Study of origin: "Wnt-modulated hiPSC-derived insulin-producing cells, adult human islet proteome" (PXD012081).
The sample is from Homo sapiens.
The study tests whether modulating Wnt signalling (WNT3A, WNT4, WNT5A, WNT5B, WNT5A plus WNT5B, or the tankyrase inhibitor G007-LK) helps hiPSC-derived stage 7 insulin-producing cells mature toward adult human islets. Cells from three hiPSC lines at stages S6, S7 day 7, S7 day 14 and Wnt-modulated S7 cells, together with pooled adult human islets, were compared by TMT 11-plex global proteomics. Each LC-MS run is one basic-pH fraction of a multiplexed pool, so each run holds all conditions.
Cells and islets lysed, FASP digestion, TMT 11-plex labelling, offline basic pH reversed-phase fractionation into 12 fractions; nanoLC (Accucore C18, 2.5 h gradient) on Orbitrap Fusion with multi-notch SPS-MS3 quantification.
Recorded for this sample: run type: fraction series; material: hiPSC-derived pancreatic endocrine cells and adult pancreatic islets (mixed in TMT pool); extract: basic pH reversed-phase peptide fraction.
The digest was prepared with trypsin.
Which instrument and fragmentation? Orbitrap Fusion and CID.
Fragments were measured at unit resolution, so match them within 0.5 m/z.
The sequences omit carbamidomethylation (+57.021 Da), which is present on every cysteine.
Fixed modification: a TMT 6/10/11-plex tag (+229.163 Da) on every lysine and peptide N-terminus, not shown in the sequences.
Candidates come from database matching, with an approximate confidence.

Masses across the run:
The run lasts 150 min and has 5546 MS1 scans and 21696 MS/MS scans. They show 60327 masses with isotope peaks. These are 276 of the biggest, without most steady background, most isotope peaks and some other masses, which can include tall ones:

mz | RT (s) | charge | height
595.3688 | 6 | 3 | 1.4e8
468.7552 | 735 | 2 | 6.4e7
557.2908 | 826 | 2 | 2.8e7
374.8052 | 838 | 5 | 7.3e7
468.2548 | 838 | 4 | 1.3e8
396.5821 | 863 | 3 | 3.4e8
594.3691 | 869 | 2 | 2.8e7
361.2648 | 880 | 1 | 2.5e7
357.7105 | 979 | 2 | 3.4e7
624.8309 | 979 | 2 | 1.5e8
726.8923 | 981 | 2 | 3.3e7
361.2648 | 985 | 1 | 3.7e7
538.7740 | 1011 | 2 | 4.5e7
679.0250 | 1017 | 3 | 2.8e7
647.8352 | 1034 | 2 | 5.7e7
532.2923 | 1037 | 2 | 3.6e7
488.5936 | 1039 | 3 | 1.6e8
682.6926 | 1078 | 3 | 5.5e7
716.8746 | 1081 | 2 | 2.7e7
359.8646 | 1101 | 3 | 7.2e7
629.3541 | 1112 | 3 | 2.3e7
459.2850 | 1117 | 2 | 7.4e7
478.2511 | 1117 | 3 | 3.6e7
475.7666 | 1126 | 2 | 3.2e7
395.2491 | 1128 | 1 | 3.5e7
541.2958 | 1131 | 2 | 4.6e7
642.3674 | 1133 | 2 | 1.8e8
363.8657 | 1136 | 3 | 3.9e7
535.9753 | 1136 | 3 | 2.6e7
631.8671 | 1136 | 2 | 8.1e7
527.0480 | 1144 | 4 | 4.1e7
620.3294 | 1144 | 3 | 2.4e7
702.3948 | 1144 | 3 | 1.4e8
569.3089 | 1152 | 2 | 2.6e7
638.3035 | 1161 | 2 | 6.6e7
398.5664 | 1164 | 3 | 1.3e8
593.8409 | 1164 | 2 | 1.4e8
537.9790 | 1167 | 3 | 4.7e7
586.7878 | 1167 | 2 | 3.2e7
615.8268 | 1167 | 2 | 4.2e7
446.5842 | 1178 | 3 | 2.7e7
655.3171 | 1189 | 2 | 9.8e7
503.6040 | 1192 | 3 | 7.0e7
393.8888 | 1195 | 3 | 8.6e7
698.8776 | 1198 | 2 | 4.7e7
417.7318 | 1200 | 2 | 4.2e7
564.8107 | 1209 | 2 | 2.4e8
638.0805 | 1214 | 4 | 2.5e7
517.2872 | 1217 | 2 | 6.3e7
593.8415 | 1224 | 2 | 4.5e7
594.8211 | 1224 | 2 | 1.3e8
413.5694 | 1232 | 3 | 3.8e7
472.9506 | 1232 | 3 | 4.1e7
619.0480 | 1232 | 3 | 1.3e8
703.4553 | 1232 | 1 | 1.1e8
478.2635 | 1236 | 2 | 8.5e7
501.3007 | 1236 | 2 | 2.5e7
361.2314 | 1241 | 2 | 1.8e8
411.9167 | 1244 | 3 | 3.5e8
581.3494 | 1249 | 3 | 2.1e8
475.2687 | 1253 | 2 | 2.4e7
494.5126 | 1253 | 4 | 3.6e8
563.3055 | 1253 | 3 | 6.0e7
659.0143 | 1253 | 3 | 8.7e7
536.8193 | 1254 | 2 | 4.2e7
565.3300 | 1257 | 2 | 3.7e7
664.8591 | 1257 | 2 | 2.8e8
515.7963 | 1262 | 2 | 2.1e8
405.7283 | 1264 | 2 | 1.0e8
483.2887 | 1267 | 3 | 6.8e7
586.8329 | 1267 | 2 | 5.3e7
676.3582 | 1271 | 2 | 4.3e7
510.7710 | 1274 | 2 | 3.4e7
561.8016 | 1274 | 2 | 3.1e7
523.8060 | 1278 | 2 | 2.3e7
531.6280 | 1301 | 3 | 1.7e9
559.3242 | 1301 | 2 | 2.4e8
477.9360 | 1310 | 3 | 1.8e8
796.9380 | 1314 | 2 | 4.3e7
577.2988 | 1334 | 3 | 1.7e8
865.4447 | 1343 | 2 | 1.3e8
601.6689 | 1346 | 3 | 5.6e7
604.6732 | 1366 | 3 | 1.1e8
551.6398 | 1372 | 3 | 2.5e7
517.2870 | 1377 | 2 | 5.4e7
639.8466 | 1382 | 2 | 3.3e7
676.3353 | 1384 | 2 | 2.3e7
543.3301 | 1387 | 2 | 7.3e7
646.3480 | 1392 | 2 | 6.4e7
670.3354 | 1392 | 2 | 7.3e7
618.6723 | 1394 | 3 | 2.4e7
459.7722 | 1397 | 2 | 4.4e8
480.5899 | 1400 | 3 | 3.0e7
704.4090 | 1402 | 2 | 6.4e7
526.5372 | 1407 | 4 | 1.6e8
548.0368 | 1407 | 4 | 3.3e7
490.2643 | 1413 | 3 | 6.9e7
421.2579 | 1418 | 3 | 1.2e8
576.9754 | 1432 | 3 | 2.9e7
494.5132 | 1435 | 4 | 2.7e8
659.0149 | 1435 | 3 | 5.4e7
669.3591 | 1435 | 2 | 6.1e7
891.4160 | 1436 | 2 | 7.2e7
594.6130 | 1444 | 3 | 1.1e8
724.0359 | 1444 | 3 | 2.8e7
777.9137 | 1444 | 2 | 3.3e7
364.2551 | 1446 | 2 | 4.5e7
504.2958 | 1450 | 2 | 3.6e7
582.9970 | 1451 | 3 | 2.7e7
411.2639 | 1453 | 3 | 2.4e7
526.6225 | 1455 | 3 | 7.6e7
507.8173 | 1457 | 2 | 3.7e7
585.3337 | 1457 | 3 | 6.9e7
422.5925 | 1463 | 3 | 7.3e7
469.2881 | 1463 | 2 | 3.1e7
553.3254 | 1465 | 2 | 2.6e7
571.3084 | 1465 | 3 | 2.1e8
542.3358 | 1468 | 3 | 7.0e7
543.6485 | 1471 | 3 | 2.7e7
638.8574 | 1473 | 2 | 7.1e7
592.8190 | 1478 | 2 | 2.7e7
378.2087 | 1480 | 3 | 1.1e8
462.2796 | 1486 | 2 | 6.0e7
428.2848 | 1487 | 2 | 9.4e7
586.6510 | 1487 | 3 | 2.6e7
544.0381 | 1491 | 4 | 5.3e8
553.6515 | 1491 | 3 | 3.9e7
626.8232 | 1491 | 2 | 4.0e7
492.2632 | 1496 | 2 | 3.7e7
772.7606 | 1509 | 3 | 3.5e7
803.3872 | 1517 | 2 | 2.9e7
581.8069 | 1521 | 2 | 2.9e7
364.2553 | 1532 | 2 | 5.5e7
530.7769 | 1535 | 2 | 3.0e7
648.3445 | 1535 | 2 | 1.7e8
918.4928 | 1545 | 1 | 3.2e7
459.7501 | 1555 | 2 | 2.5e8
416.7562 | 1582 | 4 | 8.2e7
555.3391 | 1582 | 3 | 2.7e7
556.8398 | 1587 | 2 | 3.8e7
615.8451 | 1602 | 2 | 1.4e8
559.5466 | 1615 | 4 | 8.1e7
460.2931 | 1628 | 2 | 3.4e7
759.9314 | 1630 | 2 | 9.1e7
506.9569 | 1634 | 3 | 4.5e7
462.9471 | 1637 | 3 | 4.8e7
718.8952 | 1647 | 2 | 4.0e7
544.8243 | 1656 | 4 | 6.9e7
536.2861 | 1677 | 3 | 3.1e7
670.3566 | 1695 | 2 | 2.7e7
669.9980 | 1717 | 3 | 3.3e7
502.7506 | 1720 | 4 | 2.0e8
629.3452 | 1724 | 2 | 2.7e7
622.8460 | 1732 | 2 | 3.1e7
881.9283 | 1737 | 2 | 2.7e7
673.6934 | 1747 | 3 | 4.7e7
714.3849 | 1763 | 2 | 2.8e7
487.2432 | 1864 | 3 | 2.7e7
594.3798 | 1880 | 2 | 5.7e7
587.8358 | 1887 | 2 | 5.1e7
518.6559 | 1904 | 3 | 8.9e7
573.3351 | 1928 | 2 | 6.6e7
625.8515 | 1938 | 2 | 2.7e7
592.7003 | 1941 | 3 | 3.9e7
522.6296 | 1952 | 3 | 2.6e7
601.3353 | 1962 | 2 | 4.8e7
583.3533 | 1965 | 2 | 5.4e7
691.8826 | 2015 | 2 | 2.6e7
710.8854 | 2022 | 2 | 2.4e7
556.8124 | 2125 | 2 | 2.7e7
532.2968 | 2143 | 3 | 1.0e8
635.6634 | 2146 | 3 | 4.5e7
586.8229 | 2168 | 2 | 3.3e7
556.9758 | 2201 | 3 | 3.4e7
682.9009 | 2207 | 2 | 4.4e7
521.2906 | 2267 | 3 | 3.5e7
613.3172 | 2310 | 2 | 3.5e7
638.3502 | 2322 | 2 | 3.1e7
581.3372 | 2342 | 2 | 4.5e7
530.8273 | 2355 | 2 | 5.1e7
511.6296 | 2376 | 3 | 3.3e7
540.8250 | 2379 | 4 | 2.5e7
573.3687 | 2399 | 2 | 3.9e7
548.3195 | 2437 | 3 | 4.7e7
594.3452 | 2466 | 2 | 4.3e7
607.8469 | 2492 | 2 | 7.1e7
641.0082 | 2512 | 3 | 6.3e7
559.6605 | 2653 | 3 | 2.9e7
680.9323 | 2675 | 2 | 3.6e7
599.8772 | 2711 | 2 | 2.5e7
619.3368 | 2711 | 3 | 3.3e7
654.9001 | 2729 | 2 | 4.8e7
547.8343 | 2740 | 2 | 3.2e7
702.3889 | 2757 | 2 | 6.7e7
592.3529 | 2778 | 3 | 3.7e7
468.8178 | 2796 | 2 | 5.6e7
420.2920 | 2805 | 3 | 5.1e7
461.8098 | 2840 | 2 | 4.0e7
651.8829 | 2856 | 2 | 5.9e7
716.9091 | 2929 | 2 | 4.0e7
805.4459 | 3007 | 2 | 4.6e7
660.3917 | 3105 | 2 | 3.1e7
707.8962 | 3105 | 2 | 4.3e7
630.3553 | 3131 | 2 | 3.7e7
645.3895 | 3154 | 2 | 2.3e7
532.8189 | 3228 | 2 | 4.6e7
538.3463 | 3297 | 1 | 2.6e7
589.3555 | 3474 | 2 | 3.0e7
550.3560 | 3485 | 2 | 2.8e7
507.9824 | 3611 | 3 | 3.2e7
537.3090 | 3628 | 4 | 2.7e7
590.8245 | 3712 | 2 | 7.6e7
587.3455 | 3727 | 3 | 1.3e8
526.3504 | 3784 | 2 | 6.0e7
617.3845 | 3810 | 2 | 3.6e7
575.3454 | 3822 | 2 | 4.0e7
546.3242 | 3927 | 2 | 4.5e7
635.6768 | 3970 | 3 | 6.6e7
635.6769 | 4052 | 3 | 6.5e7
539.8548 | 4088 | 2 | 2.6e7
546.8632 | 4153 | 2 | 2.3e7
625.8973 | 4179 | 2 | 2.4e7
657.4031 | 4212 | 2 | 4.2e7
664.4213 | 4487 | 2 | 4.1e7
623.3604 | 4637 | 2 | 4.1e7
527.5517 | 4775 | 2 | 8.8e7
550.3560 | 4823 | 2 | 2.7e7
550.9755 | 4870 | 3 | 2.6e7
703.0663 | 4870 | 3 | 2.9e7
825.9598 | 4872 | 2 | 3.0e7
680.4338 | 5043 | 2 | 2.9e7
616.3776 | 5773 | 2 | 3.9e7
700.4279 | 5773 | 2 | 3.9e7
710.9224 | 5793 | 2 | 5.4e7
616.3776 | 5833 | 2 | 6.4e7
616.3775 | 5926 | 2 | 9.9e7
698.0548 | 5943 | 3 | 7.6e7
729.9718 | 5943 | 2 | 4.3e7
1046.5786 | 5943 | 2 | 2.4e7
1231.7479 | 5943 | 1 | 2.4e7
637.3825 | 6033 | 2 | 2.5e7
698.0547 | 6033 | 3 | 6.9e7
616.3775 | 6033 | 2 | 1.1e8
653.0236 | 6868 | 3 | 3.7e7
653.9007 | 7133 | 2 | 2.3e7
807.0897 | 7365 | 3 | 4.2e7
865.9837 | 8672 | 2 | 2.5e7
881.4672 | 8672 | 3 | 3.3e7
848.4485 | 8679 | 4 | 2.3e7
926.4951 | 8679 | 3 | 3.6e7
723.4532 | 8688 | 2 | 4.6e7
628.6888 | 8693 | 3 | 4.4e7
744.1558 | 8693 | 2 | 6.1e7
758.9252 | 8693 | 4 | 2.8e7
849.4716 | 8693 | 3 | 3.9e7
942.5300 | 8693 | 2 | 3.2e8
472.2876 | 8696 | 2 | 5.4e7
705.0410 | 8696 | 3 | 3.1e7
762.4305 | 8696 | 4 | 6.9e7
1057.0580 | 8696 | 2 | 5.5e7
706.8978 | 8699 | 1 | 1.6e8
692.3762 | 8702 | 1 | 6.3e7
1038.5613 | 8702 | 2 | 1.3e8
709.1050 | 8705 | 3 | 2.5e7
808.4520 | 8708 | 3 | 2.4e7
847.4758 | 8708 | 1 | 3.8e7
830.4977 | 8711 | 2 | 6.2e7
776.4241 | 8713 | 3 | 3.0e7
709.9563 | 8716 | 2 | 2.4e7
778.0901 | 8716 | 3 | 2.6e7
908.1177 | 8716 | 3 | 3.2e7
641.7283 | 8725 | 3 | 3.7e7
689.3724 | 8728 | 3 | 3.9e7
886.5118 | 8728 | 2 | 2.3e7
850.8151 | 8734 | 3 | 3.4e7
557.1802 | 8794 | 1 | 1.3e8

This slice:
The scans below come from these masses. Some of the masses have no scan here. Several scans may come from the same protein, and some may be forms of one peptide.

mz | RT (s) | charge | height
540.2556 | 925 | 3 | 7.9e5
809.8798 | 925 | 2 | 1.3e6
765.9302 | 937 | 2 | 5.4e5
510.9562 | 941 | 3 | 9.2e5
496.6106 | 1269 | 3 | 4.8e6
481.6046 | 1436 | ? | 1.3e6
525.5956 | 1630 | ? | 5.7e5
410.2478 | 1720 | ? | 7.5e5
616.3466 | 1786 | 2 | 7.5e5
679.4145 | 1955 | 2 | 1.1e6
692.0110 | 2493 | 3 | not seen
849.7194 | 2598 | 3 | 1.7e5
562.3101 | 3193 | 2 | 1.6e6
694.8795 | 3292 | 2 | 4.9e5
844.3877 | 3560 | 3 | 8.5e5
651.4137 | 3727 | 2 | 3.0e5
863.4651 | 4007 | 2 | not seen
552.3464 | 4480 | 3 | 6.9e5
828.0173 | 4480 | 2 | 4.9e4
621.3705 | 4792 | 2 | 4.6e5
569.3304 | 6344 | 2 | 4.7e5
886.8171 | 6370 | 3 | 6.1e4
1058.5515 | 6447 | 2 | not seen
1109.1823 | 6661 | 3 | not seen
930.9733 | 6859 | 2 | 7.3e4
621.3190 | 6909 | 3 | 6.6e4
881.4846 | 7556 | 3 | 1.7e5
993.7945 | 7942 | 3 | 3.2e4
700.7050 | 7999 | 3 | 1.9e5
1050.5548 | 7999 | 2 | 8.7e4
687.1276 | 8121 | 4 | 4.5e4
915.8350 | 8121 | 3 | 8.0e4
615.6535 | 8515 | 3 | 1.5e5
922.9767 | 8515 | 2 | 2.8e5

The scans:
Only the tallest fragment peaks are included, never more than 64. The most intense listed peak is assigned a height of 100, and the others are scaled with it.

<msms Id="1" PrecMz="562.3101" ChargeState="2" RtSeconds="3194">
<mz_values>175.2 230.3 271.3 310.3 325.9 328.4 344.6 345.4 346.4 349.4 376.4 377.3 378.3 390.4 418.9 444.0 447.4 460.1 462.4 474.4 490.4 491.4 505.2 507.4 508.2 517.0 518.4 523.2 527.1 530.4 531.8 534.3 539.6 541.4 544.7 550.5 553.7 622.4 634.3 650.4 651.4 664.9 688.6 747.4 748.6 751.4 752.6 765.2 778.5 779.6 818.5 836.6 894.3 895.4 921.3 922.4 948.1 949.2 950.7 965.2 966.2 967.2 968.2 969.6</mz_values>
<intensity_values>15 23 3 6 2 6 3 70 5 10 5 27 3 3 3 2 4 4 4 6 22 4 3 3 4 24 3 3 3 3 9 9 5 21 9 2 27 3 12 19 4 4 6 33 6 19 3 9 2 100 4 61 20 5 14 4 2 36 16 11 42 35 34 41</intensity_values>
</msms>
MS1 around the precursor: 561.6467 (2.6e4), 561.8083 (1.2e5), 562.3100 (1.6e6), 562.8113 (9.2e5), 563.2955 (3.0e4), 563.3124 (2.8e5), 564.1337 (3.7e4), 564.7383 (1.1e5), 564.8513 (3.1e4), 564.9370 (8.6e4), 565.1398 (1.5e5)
Candidate peptides:
#1 FLCEGLR [very high, 99%]
Source protein: NACHT, LRR and PYD domains-containing protein 2 (NLRP2, Q9NX02)
Marked peaks: 175.2 is y1, 345.4 is y3, 474.4 is y4, 634.3 is y5, 747.4 is y6, 377.3 is b1, 490.4 is b2, 650.4 is b3, 779.6 is b4, 836.6 is b5, 271.3 is y2-NH3, 328.4 is y3-NH3, 818.5 is b5-H2O, 349.4 is a1, 462.4 is a2, 622.4 is a3, 751.4 is a4, 553.7 is p-H2O^2+, 378.3 is b1 isotope, 491.4 is b2 isotope, 651.4 is b3 isotope, 748.6 is y6 isotope

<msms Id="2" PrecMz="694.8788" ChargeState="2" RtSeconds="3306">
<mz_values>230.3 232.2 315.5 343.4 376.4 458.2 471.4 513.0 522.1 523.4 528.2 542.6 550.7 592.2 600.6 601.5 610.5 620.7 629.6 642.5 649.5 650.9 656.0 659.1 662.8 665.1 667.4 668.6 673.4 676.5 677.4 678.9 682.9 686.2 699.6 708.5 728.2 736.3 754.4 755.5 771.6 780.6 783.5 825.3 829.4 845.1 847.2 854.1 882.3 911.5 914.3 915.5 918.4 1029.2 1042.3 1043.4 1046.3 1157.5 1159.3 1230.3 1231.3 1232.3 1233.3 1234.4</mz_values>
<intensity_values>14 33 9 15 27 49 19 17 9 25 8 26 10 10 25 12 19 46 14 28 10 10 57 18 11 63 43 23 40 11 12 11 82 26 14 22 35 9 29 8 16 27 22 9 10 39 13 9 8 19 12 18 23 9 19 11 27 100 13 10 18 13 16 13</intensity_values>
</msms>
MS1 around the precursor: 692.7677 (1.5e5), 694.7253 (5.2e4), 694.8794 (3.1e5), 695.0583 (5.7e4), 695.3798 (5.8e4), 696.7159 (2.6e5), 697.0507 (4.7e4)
Candidate peptides:
#1 LQALQQMDGR [very high, 99%]
Source protein: Golgin subfamily A member 4 (GOLGA4, Q13439)
Marked peaks: 232.2 is y2, 847.2 is y7, 918.4 is y8, 343.4 is b1, 471.4 is b2, 783.5 is b5, 911.5 is b6, 1157.5 is b8, 829.4 is y7-H2O

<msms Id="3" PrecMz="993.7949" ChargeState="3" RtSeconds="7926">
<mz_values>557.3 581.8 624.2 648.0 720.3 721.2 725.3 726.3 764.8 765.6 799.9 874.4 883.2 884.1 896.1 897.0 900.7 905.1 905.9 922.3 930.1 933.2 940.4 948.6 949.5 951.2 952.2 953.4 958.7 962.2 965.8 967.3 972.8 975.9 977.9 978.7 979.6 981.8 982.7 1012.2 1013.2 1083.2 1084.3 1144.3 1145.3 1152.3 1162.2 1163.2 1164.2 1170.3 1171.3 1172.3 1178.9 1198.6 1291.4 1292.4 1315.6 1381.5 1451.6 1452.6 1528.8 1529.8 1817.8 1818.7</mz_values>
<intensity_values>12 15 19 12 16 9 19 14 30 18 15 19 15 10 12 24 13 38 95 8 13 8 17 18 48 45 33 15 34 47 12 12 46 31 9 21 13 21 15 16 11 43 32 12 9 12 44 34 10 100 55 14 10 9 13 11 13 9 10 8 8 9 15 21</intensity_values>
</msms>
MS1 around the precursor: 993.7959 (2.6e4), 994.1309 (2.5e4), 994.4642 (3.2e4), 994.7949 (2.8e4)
Candidate peptides:
#1 DLVYYEASPNFCEPNPETGSFGTR [very high, 99%]
Source protein: Protein Wnt-3a (WNT3A, P56704)
Marked peaks: 624.2 is y6, 725.3 is y7, 951.2 is y9, 1162.2 is y11, 581.8 is y11^2+, 1291.4 is y12, 799.9 is y14^2+, 905.1 is y16^2+, 720.3 is b4, 883.2 is b5, 1012.2 is b6, 1083.2 is b7, 1170.3 is b8, 1381.5 is b10, 764.8 is b11^2+, 1817.8 is b13, 933.2 is y9-H2O, 1144.3 is y11-H2O, 1152.3 is b8-H2O, 948.6 is y17^2+ or b14-H2O^2+, 721.2 is b4 isotope, 884.1 is b5 isotope, 952.2 is y9 isotope, 1013.2 is b6 isotope, 1084.3 is b7 isotope, 1145.3 is y11-H2O isotope, 1163.2 is y11 isotope, 1171.3 is b8 isotope, 1292.4 is y12 isotope

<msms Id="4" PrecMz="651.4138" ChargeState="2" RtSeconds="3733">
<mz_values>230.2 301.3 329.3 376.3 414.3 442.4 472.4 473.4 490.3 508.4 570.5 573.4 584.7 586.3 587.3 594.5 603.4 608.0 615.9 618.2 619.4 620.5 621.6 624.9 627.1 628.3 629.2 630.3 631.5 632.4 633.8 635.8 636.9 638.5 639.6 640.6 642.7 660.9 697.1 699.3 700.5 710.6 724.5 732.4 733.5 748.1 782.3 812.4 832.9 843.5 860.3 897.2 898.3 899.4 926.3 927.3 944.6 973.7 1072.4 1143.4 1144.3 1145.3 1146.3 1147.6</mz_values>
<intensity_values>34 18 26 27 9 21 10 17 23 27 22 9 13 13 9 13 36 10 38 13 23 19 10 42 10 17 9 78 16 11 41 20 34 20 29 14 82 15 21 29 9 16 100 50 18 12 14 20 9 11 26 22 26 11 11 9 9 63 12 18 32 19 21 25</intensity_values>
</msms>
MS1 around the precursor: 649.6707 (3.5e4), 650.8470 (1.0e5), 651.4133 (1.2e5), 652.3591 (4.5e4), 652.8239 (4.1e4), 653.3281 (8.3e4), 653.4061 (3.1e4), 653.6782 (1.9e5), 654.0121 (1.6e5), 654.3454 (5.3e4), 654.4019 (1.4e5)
Candidate peptides:
#1 VLQELNK [very high, 99%]
Source protein: Zinc finger and BTB domain-containing protein 48 (ZBTB48, P10074)
Marked peaks: 376.3 is y1, 490.3 is y2, 603.4 is y3, 732.4 is y4, 973.7 is y6, 329.3 is b1, 442.4 is b2, 570.5 is b3, 699.3 is b4, 812.4 is b5, 472.4 is y2-H2O, 473.4 is y2-NH3, 843.5 is y5-NH3, 301.3 is a1, 414.3 is a2, 642.7 is p-H2O^2+, 700.5 is b4 isotope, 733.5 is y4 isotope

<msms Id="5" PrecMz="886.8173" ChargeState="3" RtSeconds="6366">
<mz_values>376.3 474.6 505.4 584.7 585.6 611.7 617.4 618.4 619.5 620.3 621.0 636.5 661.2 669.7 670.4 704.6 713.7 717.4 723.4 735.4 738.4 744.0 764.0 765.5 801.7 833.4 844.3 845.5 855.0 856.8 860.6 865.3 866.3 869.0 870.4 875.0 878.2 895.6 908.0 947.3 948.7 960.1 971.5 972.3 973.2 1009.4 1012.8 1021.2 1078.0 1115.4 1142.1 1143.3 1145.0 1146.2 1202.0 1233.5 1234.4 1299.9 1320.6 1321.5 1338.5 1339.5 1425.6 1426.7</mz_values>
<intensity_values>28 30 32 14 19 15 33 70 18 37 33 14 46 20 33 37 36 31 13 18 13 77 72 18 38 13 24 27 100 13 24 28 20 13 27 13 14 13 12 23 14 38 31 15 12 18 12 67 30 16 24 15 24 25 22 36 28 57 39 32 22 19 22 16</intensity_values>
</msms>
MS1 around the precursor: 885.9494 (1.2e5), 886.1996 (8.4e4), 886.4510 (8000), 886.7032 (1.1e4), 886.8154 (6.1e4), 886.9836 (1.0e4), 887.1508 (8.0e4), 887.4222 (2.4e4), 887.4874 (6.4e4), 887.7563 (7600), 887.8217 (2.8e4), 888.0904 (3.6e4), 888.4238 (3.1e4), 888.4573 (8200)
Candidate peptides:
#1 LGHVVM(+15.99)GNN(+0.98)AVSPYQQVIEK [low, 50%]
#2 LGHVVM(+15.99)GN(+0.98)NAVSPYQQVIEK [low, 45%]
Source protein: Eukaryotic translation initiation factor 3 subunit E (EIF3E, P60228)
Marked peaks under the best match: 376.3 is y1, 505.4 is y2, 618.4 is y3, 717.4 is y4, 845.5 is y5, 1233.5 is y8, 617.4 is y8^2+, 1320.6 is y9, 860.6 is y13^2+, 636.5 is b4, 735.4 is b5, 620.3 is b10^2+, 1338.5 is b11, 669.7 is b11^2+, 1425.6 is b12, 713.7 is b12^2+, 971.5 is b16^2+, 1021.2 is b17^2+, 1078.0 is b18^2+, 1142.1 is b19^2+, 704.6 is b12-H2O^2+, 619.5 is y3 isotope, 1234.4 is y8 isotope, 1321.5 is y9 isotope, 1339.5 is b11 isotope, 1426.7 is b12 isotope

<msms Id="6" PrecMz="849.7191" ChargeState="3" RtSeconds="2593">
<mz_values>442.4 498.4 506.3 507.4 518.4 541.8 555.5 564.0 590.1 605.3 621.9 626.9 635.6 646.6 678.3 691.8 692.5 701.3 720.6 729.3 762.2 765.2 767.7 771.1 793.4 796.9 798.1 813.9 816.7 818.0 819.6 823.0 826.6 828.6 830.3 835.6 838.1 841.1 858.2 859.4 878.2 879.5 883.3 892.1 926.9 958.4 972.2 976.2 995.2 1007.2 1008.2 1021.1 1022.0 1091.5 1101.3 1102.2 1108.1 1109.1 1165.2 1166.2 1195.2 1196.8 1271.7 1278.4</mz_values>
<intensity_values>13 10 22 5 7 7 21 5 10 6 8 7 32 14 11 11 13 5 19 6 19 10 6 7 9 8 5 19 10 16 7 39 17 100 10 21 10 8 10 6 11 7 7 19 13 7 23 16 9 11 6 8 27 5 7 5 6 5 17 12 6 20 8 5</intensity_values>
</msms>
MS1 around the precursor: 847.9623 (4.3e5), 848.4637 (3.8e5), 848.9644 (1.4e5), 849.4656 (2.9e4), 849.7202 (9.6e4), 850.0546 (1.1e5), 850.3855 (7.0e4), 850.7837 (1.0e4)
Candidate peptides:
#1 CQPNEHNCLGTELCVPM(+15.99)SR [very high, 99%]
Source protein: Prolow-density lipoprotein receptor-related protein 1 (LRP1, Q07954)
Marked peaks: 605.3 is y5, 765.2 is y6, 878.2 is y7, 1007.2 is y8, 1108.1 is y9, 1165.2 is y10, 1278.4 is y11, 729.3 is b4, 858.2 is b5, 995.2 is b6, 635.6 is b8^2+, 691.8 is b9^2+, 720.6 is b10^2+, 835.6 is b12^2+, 892.1 is b13^2+, 972.2 is b14^2+, 767.7 is y13-H2O^2+, 859.4 is b5 isotope, 1008.2 is y8 isotope, 1109.1 is y9 isotope, 1166.2 is y10 isotope

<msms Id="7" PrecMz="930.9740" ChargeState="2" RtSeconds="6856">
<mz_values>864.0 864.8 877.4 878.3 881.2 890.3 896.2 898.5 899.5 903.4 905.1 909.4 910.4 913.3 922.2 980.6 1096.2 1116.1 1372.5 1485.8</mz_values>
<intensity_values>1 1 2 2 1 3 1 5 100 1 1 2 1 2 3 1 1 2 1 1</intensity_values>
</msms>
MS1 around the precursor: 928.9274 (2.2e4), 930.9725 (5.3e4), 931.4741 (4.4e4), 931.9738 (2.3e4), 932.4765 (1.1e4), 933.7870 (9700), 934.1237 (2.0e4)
Candidate peptides:
#1 M(+15.99)LFETLTCSSGTLR [low, 60%]
Source protein: NACHT, LRR and PYD domains-containing protein 2 (NLRP2, Q9NX02), if the peptide is right
Marked peaks: 922.2 is p-H2O^2+

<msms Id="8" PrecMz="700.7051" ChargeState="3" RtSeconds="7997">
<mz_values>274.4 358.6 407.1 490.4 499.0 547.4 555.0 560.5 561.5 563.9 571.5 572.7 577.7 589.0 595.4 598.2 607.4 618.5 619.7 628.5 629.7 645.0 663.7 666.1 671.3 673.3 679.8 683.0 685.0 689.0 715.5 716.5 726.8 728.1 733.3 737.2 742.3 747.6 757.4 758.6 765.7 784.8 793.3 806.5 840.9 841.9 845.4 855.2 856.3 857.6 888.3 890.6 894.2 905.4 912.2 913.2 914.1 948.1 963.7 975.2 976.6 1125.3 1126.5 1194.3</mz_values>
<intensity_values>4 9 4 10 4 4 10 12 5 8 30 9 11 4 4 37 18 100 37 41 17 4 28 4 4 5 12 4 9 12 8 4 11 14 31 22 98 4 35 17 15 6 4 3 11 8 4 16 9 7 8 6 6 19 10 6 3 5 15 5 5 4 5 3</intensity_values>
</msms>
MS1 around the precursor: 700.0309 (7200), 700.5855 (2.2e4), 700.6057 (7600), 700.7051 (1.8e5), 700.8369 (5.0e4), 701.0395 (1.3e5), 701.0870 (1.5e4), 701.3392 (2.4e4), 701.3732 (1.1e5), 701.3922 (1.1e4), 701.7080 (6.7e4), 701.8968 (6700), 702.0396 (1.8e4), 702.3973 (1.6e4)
Candidate peptides:
#1 IFGAPPPSESMEGPSLVR [very high, 99%]
Source protein: Activator of basal transcription 1 (ABT1, Q9ULW3)
Marked peaks: 571.5 is y5, 628.5 is y6, 757.4 is y7, 645.0 is y12^2+, 742.3 is y14^2+, 490.4 is b2, 547.4 is b3, 618.5 is b4, 715.5 is b5, 737.2 is b12^2+, 765.7 is b13^2+, 857.6 is b15^2+, 963.7 is b17^2+, 598.2 is b10-H2O^2+, 728.1 is b12-H2O^2+, 572.7 is y5 isotope, 619.7 is b4 isotope, 629.7 is y6 isotope, 716.5 is b5 isotope

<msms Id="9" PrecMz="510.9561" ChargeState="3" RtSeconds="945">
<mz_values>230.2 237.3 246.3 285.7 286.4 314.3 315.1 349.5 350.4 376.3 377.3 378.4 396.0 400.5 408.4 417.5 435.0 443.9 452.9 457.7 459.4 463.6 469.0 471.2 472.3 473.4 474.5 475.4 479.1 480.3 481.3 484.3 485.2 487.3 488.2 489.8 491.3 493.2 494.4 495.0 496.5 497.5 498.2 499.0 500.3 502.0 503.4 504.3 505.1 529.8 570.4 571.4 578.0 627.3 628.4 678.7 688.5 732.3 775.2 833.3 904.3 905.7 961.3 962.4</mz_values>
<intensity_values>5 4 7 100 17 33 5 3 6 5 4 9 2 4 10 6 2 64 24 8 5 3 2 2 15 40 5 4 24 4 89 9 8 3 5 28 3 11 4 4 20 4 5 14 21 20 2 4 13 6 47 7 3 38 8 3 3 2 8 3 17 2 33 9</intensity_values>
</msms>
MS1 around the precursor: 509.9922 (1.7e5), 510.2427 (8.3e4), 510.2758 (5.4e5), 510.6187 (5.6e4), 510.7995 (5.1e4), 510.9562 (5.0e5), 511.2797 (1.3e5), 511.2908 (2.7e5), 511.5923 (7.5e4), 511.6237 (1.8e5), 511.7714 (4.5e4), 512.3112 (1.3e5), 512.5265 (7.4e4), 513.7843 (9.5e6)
Candidate peptides:
#1 TQGSETAGPPK [very high, 99%]
Source protein: Surfeit locus protein 6 (SURF6, O75683)
Marked peaks: 376.3 is y1, 473.4 is y2, 570.4 is y3, 285.7 is y3^2+, 627.3 is y4, 314.3 is y4^2+, 459.4 is b2, 732.3 is b5, 833.3 is b6, 904.3 is b7, 452.9 is b7^2+, 961.3 is b8, 481.3 is b8^2+, 529.8 is b9^2+, 498.2 is b3-H2O, 408.4 is b6-H2O^2+, 443.9 is b7-H2O^2+, 472.3 is b8-H2O^2+, 488.2 is a3, 505.1 is p-H2O^3+, 474.5 is y2 isotope, 571.4 is y3 isotope, 628.4 is y4 isotope, 962.4 is b8 isotope

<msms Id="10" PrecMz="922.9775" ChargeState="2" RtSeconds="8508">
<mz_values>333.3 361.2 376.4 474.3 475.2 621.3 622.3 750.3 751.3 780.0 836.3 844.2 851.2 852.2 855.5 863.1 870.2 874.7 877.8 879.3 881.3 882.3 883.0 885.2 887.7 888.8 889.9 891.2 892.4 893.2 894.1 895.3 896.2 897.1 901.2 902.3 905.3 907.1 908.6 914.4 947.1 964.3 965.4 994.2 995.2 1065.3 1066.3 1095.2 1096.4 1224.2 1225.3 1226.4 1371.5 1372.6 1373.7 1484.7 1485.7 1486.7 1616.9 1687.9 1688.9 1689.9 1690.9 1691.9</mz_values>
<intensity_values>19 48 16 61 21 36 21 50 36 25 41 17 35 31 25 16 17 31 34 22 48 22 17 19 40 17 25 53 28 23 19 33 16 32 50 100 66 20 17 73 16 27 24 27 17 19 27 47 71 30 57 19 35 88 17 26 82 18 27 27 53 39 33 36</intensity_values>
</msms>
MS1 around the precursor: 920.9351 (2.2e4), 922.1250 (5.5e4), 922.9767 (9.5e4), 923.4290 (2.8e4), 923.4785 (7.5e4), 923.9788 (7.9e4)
Candidate peptides:
#1 MLFETLTCSSGTLR [very high, 99%]
Source protein: NACHT, LRR and PYD domains-containing protein 2 (NLRP2, Q9NX02)
Marked peaks: 780.0 is y7, 881.3 is y8, 994.2 is y9, 1095.2 is y10, 1224.2 is y11, 1371.5 is y12, 1484.7 is y13, 361.2 is b1, 474.3 is b2, 621.3 is b3, 750.3 is b4, 851.2 is b5, 964.3 is b6, 1065.3 is b7, 1225.3 is b8, 333.3 is a1, 475.2 is b2 isotope, 882.3 is y8 isotope, 995.2 is y9 isotope, 1226.4 is b8 isotope

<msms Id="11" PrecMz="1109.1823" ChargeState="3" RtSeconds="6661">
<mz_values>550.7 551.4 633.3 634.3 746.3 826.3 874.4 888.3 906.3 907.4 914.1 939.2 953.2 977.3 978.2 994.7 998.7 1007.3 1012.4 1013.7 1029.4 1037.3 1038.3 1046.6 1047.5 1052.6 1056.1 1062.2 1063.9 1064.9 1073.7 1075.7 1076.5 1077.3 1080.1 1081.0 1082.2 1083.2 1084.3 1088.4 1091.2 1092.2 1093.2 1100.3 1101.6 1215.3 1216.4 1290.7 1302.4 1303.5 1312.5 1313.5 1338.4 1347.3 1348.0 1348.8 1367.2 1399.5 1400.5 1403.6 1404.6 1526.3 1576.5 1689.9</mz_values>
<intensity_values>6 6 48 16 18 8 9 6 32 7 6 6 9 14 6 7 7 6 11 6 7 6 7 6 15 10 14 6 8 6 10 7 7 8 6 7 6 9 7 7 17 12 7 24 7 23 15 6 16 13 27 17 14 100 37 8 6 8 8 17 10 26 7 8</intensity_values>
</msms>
Candidate peptides:
#1 FASGNTVADGYSSSDSFTSDPEQIGSNVTR [high, 90%]
Source protein: RalBP1-associated Eps domain-containing protein 1 (REPS1, Q96D71)
Marked peaks: 633.3 is y6, 746.3 is y7, 874.4 is y8, 1100.3 is y10, 550.7 is y10^2+, 1215.3 is y11, 1302.4 is y12, 1403.6 is y13, 1007.3 is y19^2+, 906.3 is b7, 977.3 is b8, 1312.5 is b11, 1399.5 is b12, 1012.4 is b18^2+, 1056.1 is b19^2+, 1347.3 is b24^2+, 953.2 is b17-H2O^2+ or b17-NH3^2+, 1338.4 is b24-H2O^2+ or b24-NH3^2+, 634.3 is y6 isotope, 907.4 is b7 isotope, 978.2 is b8 isotope, 1216.4 is y11 isotope, 1303.5 is y12 isotope, 1313.5 is b11 isotope, 1400.5 is b12 isotope, 1404.6 is y13 isotope

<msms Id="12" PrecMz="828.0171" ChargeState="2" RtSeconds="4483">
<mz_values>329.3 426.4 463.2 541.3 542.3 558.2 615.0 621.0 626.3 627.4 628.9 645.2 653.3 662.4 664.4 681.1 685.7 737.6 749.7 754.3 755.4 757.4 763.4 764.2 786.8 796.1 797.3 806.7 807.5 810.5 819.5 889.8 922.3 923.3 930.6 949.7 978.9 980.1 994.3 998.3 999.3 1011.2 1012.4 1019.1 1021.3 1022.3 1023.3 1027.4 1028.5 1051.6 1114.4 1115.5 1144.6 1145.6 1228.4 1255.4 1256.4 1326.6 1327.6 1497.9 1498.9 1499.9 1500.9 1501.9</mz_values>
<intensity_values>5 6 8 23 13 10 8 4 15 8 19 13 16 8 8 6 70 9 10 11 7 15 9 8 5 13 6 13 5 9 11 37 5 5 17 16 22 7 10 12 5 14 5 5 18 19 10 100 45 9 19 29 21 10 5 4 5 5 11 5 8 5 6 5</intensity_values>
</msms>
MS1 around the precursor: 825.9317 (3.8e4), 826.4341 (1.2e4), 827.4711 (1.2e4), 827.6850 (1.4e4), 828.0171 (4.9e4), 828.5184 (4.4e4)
Candidate peptides:
#1 KAVELDLVPGR [high, 90%]
Source protein: Transcription initiation factor IIB (GTF2B, Q00403)
Marked peaks: 329.3 is y3, 541.3 is y5, 757.4 is b3, 1114.4 is b6, 1326.6 is b8

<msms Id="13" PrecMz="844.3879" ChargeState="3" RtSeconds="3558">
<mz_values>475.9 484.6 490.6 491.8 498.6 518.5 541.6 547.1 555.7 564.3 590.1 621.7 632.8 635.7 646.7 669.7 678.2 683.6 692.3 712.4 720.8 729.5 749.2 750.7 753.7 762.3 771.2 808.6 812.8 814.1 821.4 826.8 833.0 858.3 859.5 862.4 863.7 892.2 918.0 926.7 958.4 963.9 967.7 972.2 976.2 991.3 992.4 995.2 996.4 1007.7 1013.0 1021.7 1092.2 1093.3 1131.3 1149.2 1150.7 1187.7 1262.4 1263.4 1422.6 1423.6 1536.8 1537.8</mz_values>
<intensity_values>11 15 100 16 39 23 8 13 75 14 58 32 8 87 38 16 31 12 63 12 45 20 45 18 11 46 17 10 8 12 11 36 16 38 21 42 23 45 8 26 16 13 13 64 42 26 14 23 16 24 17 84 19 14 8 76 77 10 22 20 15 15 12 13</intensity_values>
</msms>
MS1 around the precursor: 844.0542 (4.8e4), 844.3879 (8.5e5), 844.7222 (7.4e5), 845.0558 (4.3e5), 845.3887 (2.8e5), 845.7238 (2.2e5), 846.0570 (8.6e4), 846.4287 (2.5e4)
Compared with scan 6, this peptide measures about 15.99 Da lighter. Recurring here: scan 6's b4, b5, b6, b8^2+, b10^2+, b13^2+ and b14^2+. Moved by the same mass: that scan's y6 to 749.2, y7 to 862.4, y8 to 991.3, y10 to 1149.2, y11 to 1262.4.
Candidate peptides:
#1 CQPNEHNCLGTELCVPMSR [very high, 99%]
Source protein: Prolow-density lipoprotein receptor-related protein 1 (LRP1, Q07954)
Marked peaks: 749.2 is y6, 862.4 is y7, 991.3 is y8, 547.1 is y9^2+, 1149.2 is y10, 1262.4 is y11, 1422.6 is y12, 1536.8 is y13, 1007.7 is y17^2+, 729.5 is b4, 858.3 is b5, 995.2 is b6, 498.6 is b6^2+, 555.7 is b7^2+, 635.7 is b8^2+, 720.8 is b10^2+, 771.2 is b11^2+, 892.2 is b13^2+, 972.2 is b14^2+, 1021.7 is b15^2+, 1131.3 is y10-H2O, 859.5 is b5 isotope, 992.4 is y8 isotope, 1263.4 is y11 isotope, 1423.6 is y12 isotope, 1537.8 is y13 isotope

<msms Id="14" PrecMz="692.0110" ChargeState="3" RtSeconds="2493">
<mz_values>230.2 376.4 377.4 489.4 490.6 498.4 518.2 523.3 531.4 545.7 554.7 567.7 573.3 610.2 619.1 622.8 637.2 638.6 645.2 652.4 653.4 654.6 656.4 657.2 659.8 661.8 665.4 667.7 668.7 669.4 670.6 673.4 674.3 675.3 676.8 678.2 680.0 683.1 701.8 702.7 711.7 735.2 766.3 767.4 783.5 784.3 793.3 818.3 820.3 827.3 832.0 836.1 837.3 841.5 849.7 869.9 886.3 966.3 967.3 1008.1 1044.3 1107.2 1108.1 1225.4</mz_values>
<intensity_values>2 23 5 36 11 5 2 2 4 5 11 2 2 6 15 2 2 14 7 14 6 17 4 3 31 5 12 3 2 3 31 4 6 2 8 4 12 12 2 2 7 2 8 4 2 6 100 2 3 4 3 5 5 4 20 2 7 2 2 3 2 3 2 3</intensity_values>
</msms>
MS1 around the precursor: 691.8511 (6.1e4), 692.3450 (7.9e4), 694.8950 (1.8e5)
Candidate peptides:
#1 QCCGTDGVEANYIK via the M+1 peak [high, 90%]
#2 QFFDCGHWYDLK [very low, 5%]
Source protein: Splicing factor 3B subunit 1 (SF3B1, O75533)
Marked peaks under the best match: 376.4 is y1, 489.4 is y2, 652.4 is y3, 766.3 is y4, 518.2 is b2, 678.2 is b3, 735.2 is b4, 554.7 is b8^2+, 654.6 is b10^2+, 793.3 is b12^2+, 818.3 is b5-H2O, 619.1 is b9^2+ or y9^2+, 849.7 is b13^2+ or y13-H2O^2+, 377.4 is y1 isotope, 490.6 is y2 isotope, 653.4 is y3 isotope, 767.4 is y4 isotope

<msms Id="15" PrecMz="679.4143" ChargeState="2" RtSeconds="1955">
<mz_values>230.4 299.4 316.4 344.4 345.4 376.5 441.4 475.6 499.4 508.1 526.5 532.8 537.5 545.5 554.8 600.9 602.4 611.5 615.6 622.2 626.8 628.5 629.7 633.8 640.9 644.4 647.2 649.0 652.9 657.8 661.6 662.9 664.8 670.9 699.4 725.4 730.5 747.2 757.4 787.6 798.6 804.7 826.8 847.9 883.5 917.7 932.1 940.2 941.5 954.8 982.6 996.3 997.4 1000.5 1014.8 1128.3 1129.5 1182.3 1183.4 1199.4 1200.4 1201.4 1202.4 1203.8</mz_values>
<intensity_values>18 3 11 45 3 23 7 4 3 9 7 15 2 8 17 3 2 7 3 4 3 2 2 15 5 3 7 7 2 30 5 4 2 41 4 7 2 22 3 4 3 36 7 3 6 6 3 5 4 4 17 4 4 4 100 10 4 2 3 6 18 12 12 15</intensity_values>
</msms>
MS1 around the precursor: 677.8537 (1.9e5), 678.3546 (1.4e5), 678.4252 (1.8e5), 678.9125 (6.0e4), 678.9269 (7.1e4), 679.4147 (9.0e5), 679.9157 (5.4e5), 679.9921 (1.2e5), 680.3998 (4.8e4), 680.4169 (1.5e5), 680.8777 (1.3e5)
Candidate peptides:
#1 NPIGNTGVK [very high, 99%]
Source protein: NACHT, LRR and PYD domains-containing protein 2 (NLRP2, Q9NX02)
Marked peaks: 376.5 is y1, 475.6 is y2, 532.8 is y3, 633.8 is y4, 804.7 is y6, 917.7 is y7, 1014.8 is y8, 508.1 is y8^2+, 344.4 is b1, 441.4 is b2, 554.8 is b3, 611.5 is b4, 826.8 is b6, 883.5 is b7, 982.6 is b8, 615.6 is y4-H2O, 787.6 is y6-NH3, 537.5 is b3-NH3, 316.4 is a1, 526.5 is a3, 954.8 is a8

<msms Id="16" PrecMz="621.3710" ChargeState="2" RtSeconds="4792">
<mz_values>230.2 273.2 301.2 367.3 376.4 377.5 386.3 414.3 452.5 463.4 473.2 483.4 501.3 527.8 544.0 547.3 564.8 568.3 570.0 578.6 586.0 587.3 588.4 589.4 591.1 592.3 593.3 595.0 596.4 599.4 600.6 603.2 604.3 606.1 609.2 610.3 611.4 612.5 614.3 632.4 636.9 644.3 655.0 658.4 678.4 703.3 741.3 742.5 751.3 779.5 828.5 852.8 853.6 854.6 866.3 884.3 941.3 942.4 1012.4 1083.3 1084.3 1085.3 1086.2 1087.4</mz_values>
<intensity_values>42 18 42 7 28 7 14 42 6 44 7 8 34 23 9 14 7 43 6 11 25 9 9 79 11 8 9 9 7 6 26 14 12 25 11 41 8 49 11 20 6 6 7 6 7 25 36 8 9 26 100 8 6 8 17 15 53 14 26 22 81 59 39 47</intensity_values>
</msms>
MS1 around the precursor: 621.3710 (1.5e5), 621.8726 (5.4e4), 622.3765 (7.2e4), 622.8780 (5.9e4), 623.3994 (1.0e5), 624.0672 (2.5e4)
Candidate peptides:
#1 ALSMFSK [very high, 99%]
Source protein: Fanconi anemia group I protein (FANCI, Q9NVI1)
Marked peaks: 376.4 is y1, 463.4 is y2, 610.3 is y3, 741.3 is y4, 828.5 is y5, 301.2 is b1, 414.3 is b2, 501.3 is b3, 632.4 is b4, 779.5 is b5, 592.3 is y3-H2O, 593.3 is y3-NH3, 483.4 is b3-H2O, 614.3 is b4-H2O, 273.2 is a1, 386.3 is a2, 473.2 is a3, 612.5 is p-H2O^2+, 377.5 is y1 isotope, 611.4 is y3 isotope

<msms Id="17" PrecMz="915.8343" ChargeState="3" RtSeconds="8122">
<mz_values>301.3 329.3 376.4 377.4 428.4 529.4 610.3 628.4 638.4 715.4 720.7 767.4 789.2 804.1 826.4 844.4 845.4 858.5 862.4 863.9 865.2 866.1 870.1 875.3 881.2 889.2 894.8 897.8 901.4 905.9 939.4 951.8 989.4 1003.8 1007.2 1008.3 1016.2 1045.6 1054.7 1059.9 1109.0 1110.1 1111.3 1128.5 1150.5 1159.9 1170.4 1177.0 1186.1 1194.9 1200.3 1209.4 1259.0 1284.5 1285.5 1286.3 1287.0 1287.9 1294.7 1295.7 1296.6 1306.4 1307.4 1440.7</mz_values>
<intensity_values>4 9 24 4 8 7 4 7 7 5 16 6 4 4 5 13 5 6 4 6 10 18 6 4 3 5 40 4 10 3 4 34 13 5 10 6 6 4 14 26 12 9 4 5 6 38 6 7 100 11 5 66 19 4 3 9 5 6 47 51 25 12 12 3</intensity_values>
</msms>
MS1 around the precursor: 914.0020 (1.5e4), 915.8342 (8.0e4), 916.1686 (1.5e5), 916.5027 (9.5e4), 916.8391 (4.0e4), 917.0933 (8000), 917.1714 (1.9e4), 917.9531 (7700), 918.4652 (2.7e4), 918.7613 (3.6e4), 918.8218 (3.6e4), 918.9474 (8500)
Candidate peptides:
#1 VVTVSEYYLRPVSQQEFDK [very high, 99%]
Source protein: G-patch domain and KOW motifs-containing protein (GPKOW, Q92917)
Marked peaks: 1209.4 is y8, 1306.4 is y9, 870.1 is y12^2+, 951.8 is y13^2+, 1059.9 is y15^2+, 1109.0 is y16^2+, 1159.9 is y17^2+, 628.4 is b4, 715.4 is b5, 844.4 is b6, 1170.4 is b8, 720.7 is b10^2+, 1054.7 is b16^2+, 1186.1 is b18^2+, 1150.5 is y17-H2O^2+, 610.3 is b4-H2O, 826.4 is b6-H2O, 989.4 is b7-H2O, 1007.2 is b7 or y14-H2O^2+, 845.4 is b6 isotope, 1307.4 is y9 isotope

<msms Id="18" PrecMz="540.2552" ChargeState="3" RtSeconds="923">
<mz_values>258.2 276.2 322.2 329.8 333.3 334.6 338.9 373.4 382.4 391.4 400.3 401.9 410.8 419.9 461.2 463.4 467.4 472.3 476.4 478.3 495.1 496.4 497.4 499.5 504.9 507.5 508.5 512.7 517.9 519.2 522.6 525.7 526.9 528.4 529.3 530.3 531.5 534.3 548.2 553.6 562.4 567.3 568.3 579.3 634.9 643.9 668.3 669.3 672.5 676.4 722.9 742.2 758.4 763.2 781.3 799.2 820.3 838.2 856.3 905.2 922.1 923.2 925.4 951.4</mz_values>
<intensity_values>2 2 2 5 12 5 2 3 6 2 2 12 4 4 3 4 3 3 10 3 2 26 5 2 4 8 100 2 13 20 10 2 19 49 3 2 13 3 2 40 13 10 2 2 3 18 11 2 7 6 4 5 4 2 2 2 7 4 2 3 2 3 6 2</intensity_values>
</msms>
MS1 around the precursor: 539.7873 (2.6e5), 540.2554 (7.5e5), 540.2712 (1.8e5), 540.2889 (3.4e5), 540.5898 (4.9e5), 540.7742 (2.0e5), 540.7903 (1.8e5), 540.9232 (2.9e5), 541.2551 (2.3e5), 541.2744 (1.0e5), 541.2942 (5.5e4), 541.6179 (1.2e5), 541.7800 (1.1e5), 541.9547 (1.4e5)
Candidate peptides:
#1 CASQSGMTAYGTR [very high, 99%]
Source protein: Calponin-2 (CNN2, Q99439)
Marked peaks: 276.2 is y2, 333.3 is y3, 496.4 is y4, 567.3 is y5, 668.3 is y6, 472.3 is y9^2+, 461.2 is b2, 548.2 is b3, 676.4 is b4, 951.4 is b7, 476.4 is b7^2+, 526.9 is b8^2+, 562.4 is b9^2+, 643.9 is b10^2+, 722.9 is b12^2+, 478.3 is y4-H2O, 401.9 is b6-H2O^2+, 517.9 is b8-H2O^2+, 553.6 is b9-H2O^2+, 497.4 is y4 isotope, 568.3 is y5 isotope, 669.3 is y6 isotope

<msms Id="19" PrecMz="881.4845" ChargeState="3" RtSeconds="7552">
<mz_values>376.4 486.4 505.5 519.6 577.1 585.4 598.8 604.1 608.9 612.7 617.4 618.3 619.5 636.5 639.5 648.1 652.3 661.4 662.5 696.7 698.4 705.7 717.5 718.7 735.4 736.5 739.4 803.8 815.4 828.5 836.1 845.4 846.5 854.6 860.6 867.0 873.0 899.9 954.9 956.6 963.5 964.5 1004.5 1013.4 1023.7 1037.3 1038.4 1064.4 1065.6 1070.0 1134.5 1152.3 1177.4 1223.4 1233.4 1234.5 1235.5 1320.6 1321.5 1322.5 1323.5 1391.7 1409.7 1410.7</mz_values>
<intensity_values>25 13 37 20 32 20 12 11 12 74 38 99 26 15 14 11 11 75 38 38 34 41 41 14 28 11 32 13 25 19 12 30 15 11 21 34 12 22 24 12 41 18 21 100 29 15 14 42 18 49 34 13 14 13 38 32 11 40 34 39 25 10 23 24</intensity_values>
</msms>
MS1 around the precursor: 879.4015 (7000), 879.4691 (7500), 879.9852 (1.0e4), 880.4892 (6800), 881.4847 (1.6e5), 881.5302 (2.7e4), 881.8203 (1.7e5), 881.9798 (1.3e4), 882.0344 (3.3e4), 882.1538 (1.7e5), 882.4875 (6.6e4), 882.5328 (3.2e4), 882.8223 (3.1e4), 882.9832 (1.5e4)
Candidate peptides:
#1 LGHVVMGN(+0.98)NAVSPYQQVIEK [low, 60%]
#2 LGHVVMGNN(+0.98)AVSPYQQVIEK [very low, 35%]
Source protein: Eukaryotic translation initiation factor 3 subunit E (EIF3E, P60228)
Marked peaks under the best match: 376.4 is y1, 505.5 is y2, 618.3 is y3, 717.5 is y4, 845.4 is y5, 1233.4 is y8, 617.4 is y8^2+, 1320.6 is y9, 860.6 is y13^2+, 636.5 is b4, 735.4 is b5, 519.6 is b8^2+, 1223.4 is b10, 612.7 is b10^2+, 1322.5 is b11, 1409.7 is b12, 705.7 is b12^2+, 899.9 is b15^2+, 963.5 is b16^2+, 1013.4 is b17^2+, 1070.0 is b18^2+, 828.5 is y5-NH3, 1391.7 is b12-H2O, 1134.5 is b19^2+ or b9-H2O, 619.5 is y3 isotope, 736.5 is b5 isotope, 846.5 is y5 isotope, 1234.5 is y8 isotope, 1321.5 is y9 isotope, 1323.5 is b11 isotope, 1410.7 is b12 isotope

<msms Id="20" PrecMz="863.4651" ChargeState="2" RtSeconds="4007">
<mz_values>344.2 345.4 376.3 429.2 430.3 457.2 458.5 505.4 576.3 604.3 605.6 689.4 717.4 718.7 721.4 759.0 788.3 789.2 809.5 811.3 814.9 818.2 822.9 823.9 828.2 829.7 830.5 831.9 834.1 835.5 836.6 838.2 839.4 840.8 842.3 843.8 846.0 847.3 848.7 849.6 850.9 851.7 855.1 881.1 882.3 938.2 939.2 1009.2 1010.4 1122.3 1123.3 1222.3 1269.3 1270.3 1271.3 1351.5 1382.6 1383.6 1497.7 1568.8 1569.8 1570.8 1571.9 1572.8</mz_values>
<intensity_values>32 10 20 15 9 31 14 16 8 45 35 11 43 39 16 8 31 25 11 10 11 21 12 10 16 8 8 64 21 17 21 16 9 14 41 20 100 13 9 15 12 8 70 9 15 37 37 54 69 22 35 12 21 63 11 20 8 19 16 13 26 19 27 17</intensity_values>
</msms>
Candidate peptides:
#1 NIFIAGCSEEK [very high, 99%]
Source protein: Granule associated Rac and RHOG effector protein 1 (GARRE1, O15063)
Marked peaks: 376.3 is y1, 721.4 is y4, 881.1 is y5, 938.2 is y6, 1009.2 is y7, 1122.3 is y8, 1269.3 is y9, 1382.6 is y10, 344.2 is b1, 457.2 is b2, 604.3 is b3, 717.4 is b4, 788.3 is b5, 828.2 is b6-NH3, 429.2 is a2, 576.3 is a3, 689.4 is a4, 505.4 is y2 or y7^2+, 855.1 is p-NH3^2+

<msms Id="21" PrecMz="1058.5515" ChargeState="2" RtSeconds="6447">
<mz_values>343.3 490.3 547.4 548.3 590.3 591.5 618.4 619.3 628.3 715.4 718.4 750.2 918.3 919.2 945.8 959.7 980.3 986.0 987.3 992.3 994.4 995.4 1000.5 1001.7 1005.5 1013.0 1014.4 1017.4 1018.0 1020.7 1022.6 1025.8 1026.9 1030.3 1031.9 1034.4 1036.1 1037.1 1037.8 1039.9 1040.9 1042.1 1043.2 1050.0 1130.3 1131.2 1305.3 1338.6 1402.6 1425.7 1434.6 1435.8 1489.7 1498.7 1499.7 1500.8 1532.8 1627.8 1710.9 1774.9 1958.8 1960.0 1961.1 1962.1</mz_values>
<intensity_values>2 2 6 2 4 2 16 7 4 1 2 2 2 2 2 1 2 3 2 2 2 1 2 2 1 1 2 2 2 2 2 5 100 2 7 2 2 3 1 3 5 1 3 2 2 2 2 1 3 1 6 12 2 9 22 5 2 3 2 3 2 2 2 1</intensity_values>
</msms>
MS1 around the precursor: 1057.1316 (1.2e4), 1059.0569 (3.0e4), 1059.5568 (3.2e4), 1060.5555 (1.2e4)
Against scan 8, this peptide measures about 15.99 Da heavier. The peaks in common include scan 8's b2, b3, b4 and y6.
Candidate peptides:
#1 IFGAPPPSESM(+15.99)EGPSLVR [high, 90%]
Source protein: Activator of basal transcription 1 (ABT1, Q9ULW3)
Marked peaks: 628.3 is y6, 1498.7 is y14, 343.3 is b1, 490.3 is b2, 547.4 is b3, 618.4 is b4, 590.3 is a4, 548.3 is b3 isotope, 619.3 is b4 isotope

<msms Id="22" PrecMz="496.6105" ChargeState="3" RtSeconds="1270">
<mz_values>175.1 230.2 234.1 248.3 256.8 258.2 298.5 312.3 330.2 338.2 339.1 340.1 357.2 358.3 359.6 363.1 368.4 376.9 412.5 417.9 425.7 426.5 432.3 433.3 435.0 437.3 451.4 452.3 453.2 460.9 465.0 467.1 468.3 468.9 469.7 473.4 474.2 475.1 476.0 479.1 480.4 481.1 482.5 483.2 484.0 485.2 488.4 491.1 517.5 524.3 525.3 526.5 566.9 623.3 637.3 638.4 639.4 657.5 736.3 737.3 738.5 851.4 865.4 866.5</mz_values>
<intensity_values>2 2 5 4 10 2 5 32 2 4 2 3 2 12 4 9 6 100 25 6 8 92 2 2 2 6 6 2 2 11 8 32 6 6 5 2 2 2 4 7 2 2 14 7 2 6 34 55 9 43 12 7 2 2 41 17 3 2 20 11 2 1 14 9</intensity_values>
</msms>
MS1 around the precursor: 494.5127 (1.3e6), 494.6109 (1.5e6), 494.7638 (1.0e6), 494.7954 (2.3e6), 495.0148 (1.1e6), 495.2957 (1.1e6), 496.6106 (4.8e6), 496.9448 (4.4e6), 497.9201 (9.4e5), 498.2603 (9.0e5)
Candidate peptides:
#1 QHQEVISVYR [very high, 99%]
Source protein: Ankycorbin (RAI14, Q9P0K7)
Marked peaks: 338.2 is y2, 437.3 is y3, 524.3 is y4, 637.3 is y5, 736.3 is y6, 865.4 is y7, 358.3 is b1, 248.3 is b2^2+, 312.3 is b3^2+, 376.9 is b4^2+, 426.5 is b5^2+, 488.4 is y8-H2O^2+, 517.5 is b7-H2O^2+, 467.1 is a2, 525.3 is y4 isotope, 638.4 is y5 isotope, 737.3 is y6 isotope, 866.5 is y7 isotope

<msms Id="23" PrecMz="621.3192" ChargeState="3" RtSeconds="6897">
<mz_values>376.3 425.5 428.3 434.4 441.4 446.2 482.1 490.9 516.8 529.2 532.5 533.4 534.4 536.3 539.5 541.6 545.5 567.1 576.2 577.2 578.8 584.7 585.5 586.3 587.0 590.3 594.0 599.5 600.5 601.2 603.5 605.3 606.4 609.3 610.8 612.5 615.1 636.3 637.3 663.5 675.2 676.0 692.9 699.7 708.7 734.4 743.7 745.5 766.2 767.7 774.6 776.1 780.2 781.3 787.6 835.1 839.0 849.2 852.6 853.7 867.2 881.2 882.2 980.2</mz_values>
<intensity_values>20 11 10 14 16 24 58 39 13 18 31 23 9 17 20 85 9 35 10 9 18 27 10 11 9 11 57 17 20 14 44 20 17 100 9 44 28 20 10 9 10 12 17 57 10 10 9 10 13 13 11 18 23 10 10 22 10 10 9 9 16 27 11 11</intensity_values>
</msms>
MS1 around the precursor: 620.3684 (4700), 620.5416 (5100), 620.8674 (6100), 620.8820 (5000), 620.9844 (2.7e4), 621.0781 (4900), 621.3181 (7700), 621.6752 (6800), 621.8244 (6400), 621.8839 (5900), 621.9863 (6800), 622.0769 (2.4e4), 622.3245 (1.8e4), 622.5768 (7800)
Candidate peptides:
#1 M(+15.99)LFETLTCSSGTLR via the M+1 peak [very high, 98%]
Source protein: NACHT, LRR and PYD domains-containing protein 2 (NLRP2, Q9NX02)
Marked peaks: 446.2 is y4, 780.2 is y7, 881.2 is y8, 441.4 is y8^2+, 766.2 is b4, 541.6 is b7^2+, 787.6 is b12^2+, 532.5 is b7-H2O^2+, 609.3 is a3, 612.5 is b8-H2O^2+ or y11^2+, 615.1 is p-H2O^3+, 781.3 is y7 isotope, 882.2 is y8 isotope

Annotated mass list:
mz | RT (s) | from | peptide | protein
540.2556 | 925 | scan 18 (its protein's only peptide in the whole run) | CASQSGMTAYGTR | CNN2 (rests on one peptide)
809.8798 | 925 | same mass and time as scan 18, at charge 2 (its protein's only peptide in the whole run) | CASQSGMTAYGTR | CNN2 (rests on one peptide)
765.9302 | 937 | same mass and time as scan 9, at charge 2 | TQGSETAGPPK | SURF6
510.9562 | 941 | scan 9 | TQGSETAGPPK | SURF6
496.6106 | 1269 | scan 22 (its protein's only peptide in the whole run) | QHQEVISVYR | RAI14 (rests on one peptide)
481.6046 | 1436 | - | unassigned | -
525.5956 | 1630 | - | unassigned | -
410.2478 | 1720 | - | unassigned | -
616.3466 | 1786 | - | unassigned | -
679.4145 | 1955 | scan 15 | NPIGNTGVK | NLRP2
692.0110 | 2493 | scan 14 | QCCGTDGVEANYIK via the M+1 peak | SF3B1
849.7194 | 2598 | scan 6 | CQPNEHNCLGTELCVPM(+15.99)SR | LRP1
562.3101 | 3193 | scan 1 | FLCEGLR | NLRP2
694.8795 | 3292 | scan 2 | LQALQQMDGR | GOLGA4
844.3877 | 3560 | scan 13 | CQPNEHNCLGTELCVPMSR | LRP1
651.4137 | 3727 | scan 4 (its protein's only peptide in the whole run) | VLQELNK | ZBTB48 (rests on one peptide)
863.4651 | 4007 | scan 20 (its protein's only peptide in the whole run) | NIFIAGCSEEK | GARRE1 (rests on one peptide)
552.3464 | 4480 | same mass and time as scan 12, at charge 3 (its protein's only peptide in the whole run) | KAVELDLVPGR | GTF2B (rests on one peptide)
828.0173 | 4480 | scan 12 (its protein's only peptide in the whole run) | KAVELDLVPGR | GTF2B (rests on one peptide)
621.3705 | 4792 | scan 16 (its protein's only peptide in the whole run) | ALSMFSK | FANCI (rests on one peptide)
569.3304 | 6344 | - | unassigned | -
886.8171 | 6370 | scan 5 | LGHVVM(+15.99)GNN(+0.98)AVSPYQQVIEK (site uncertain) | EIF3E
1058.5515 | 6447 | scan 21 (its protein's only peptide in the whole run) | IFGAPPPSESM(+15.99)EGPSLVR | ABT1 (rests on one peptide)
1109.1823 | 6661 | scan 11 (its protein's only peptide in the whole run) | FASGNTVADGYSSSDSFTSDPEQIGSNVTR | REPS1 (rests on one peptide)
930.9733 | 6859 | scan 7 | M(+15.99)LFETLTCSSGTLR (uncertain) | NLRP2, if the peptide is right
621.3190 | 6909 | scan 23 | M(+15.99)LFETLTCSSGTLR via the M+1 peak | NLRP2
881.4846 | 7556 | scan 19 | LGHVVMGN(+0.98)NAVSPYQQVIEK (site uncertain) | EIF3E
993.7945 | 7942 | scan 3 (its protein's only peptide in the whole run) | DLVYYEASPNFCEPNPETGSFGTR | WNT3A (rests on one peptide)
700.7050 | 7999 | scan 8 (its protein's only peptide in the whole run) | IFGAPPPSESMEGPSLVR | ABT1 (rests on one peptide)
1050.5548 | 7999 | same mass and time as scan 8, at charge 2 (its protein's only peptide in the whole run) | IFGAPPPSESMEGPSLVR | ABT1 (rests on one peptide)
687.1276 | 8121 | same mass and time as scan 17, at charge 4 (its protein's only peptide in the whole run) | VVTVSEYYLRPVSQQEFDK | GPKOW (rests on one peptide)
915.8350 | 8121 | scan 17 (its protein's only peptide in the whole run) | VVTVSEYYLRPVSQQEFDK | GPKOW (rests on one peptide)
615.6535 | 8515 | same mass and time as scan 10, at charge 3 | MLFETLTCSSGTLR | NLRP2
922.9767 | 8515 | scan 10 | MLFETLTCSSGTLR | NLRP2

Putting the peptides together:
- Scans 1, 10, 15 and 23: 3 peptides of NACHT, LRR and PYD domains-containing protein 2 (NLRP2, Q9NX02). These scans cover residues 878-893 and 1001-1014 of its 1062 residues. Scan 7 may belong here too.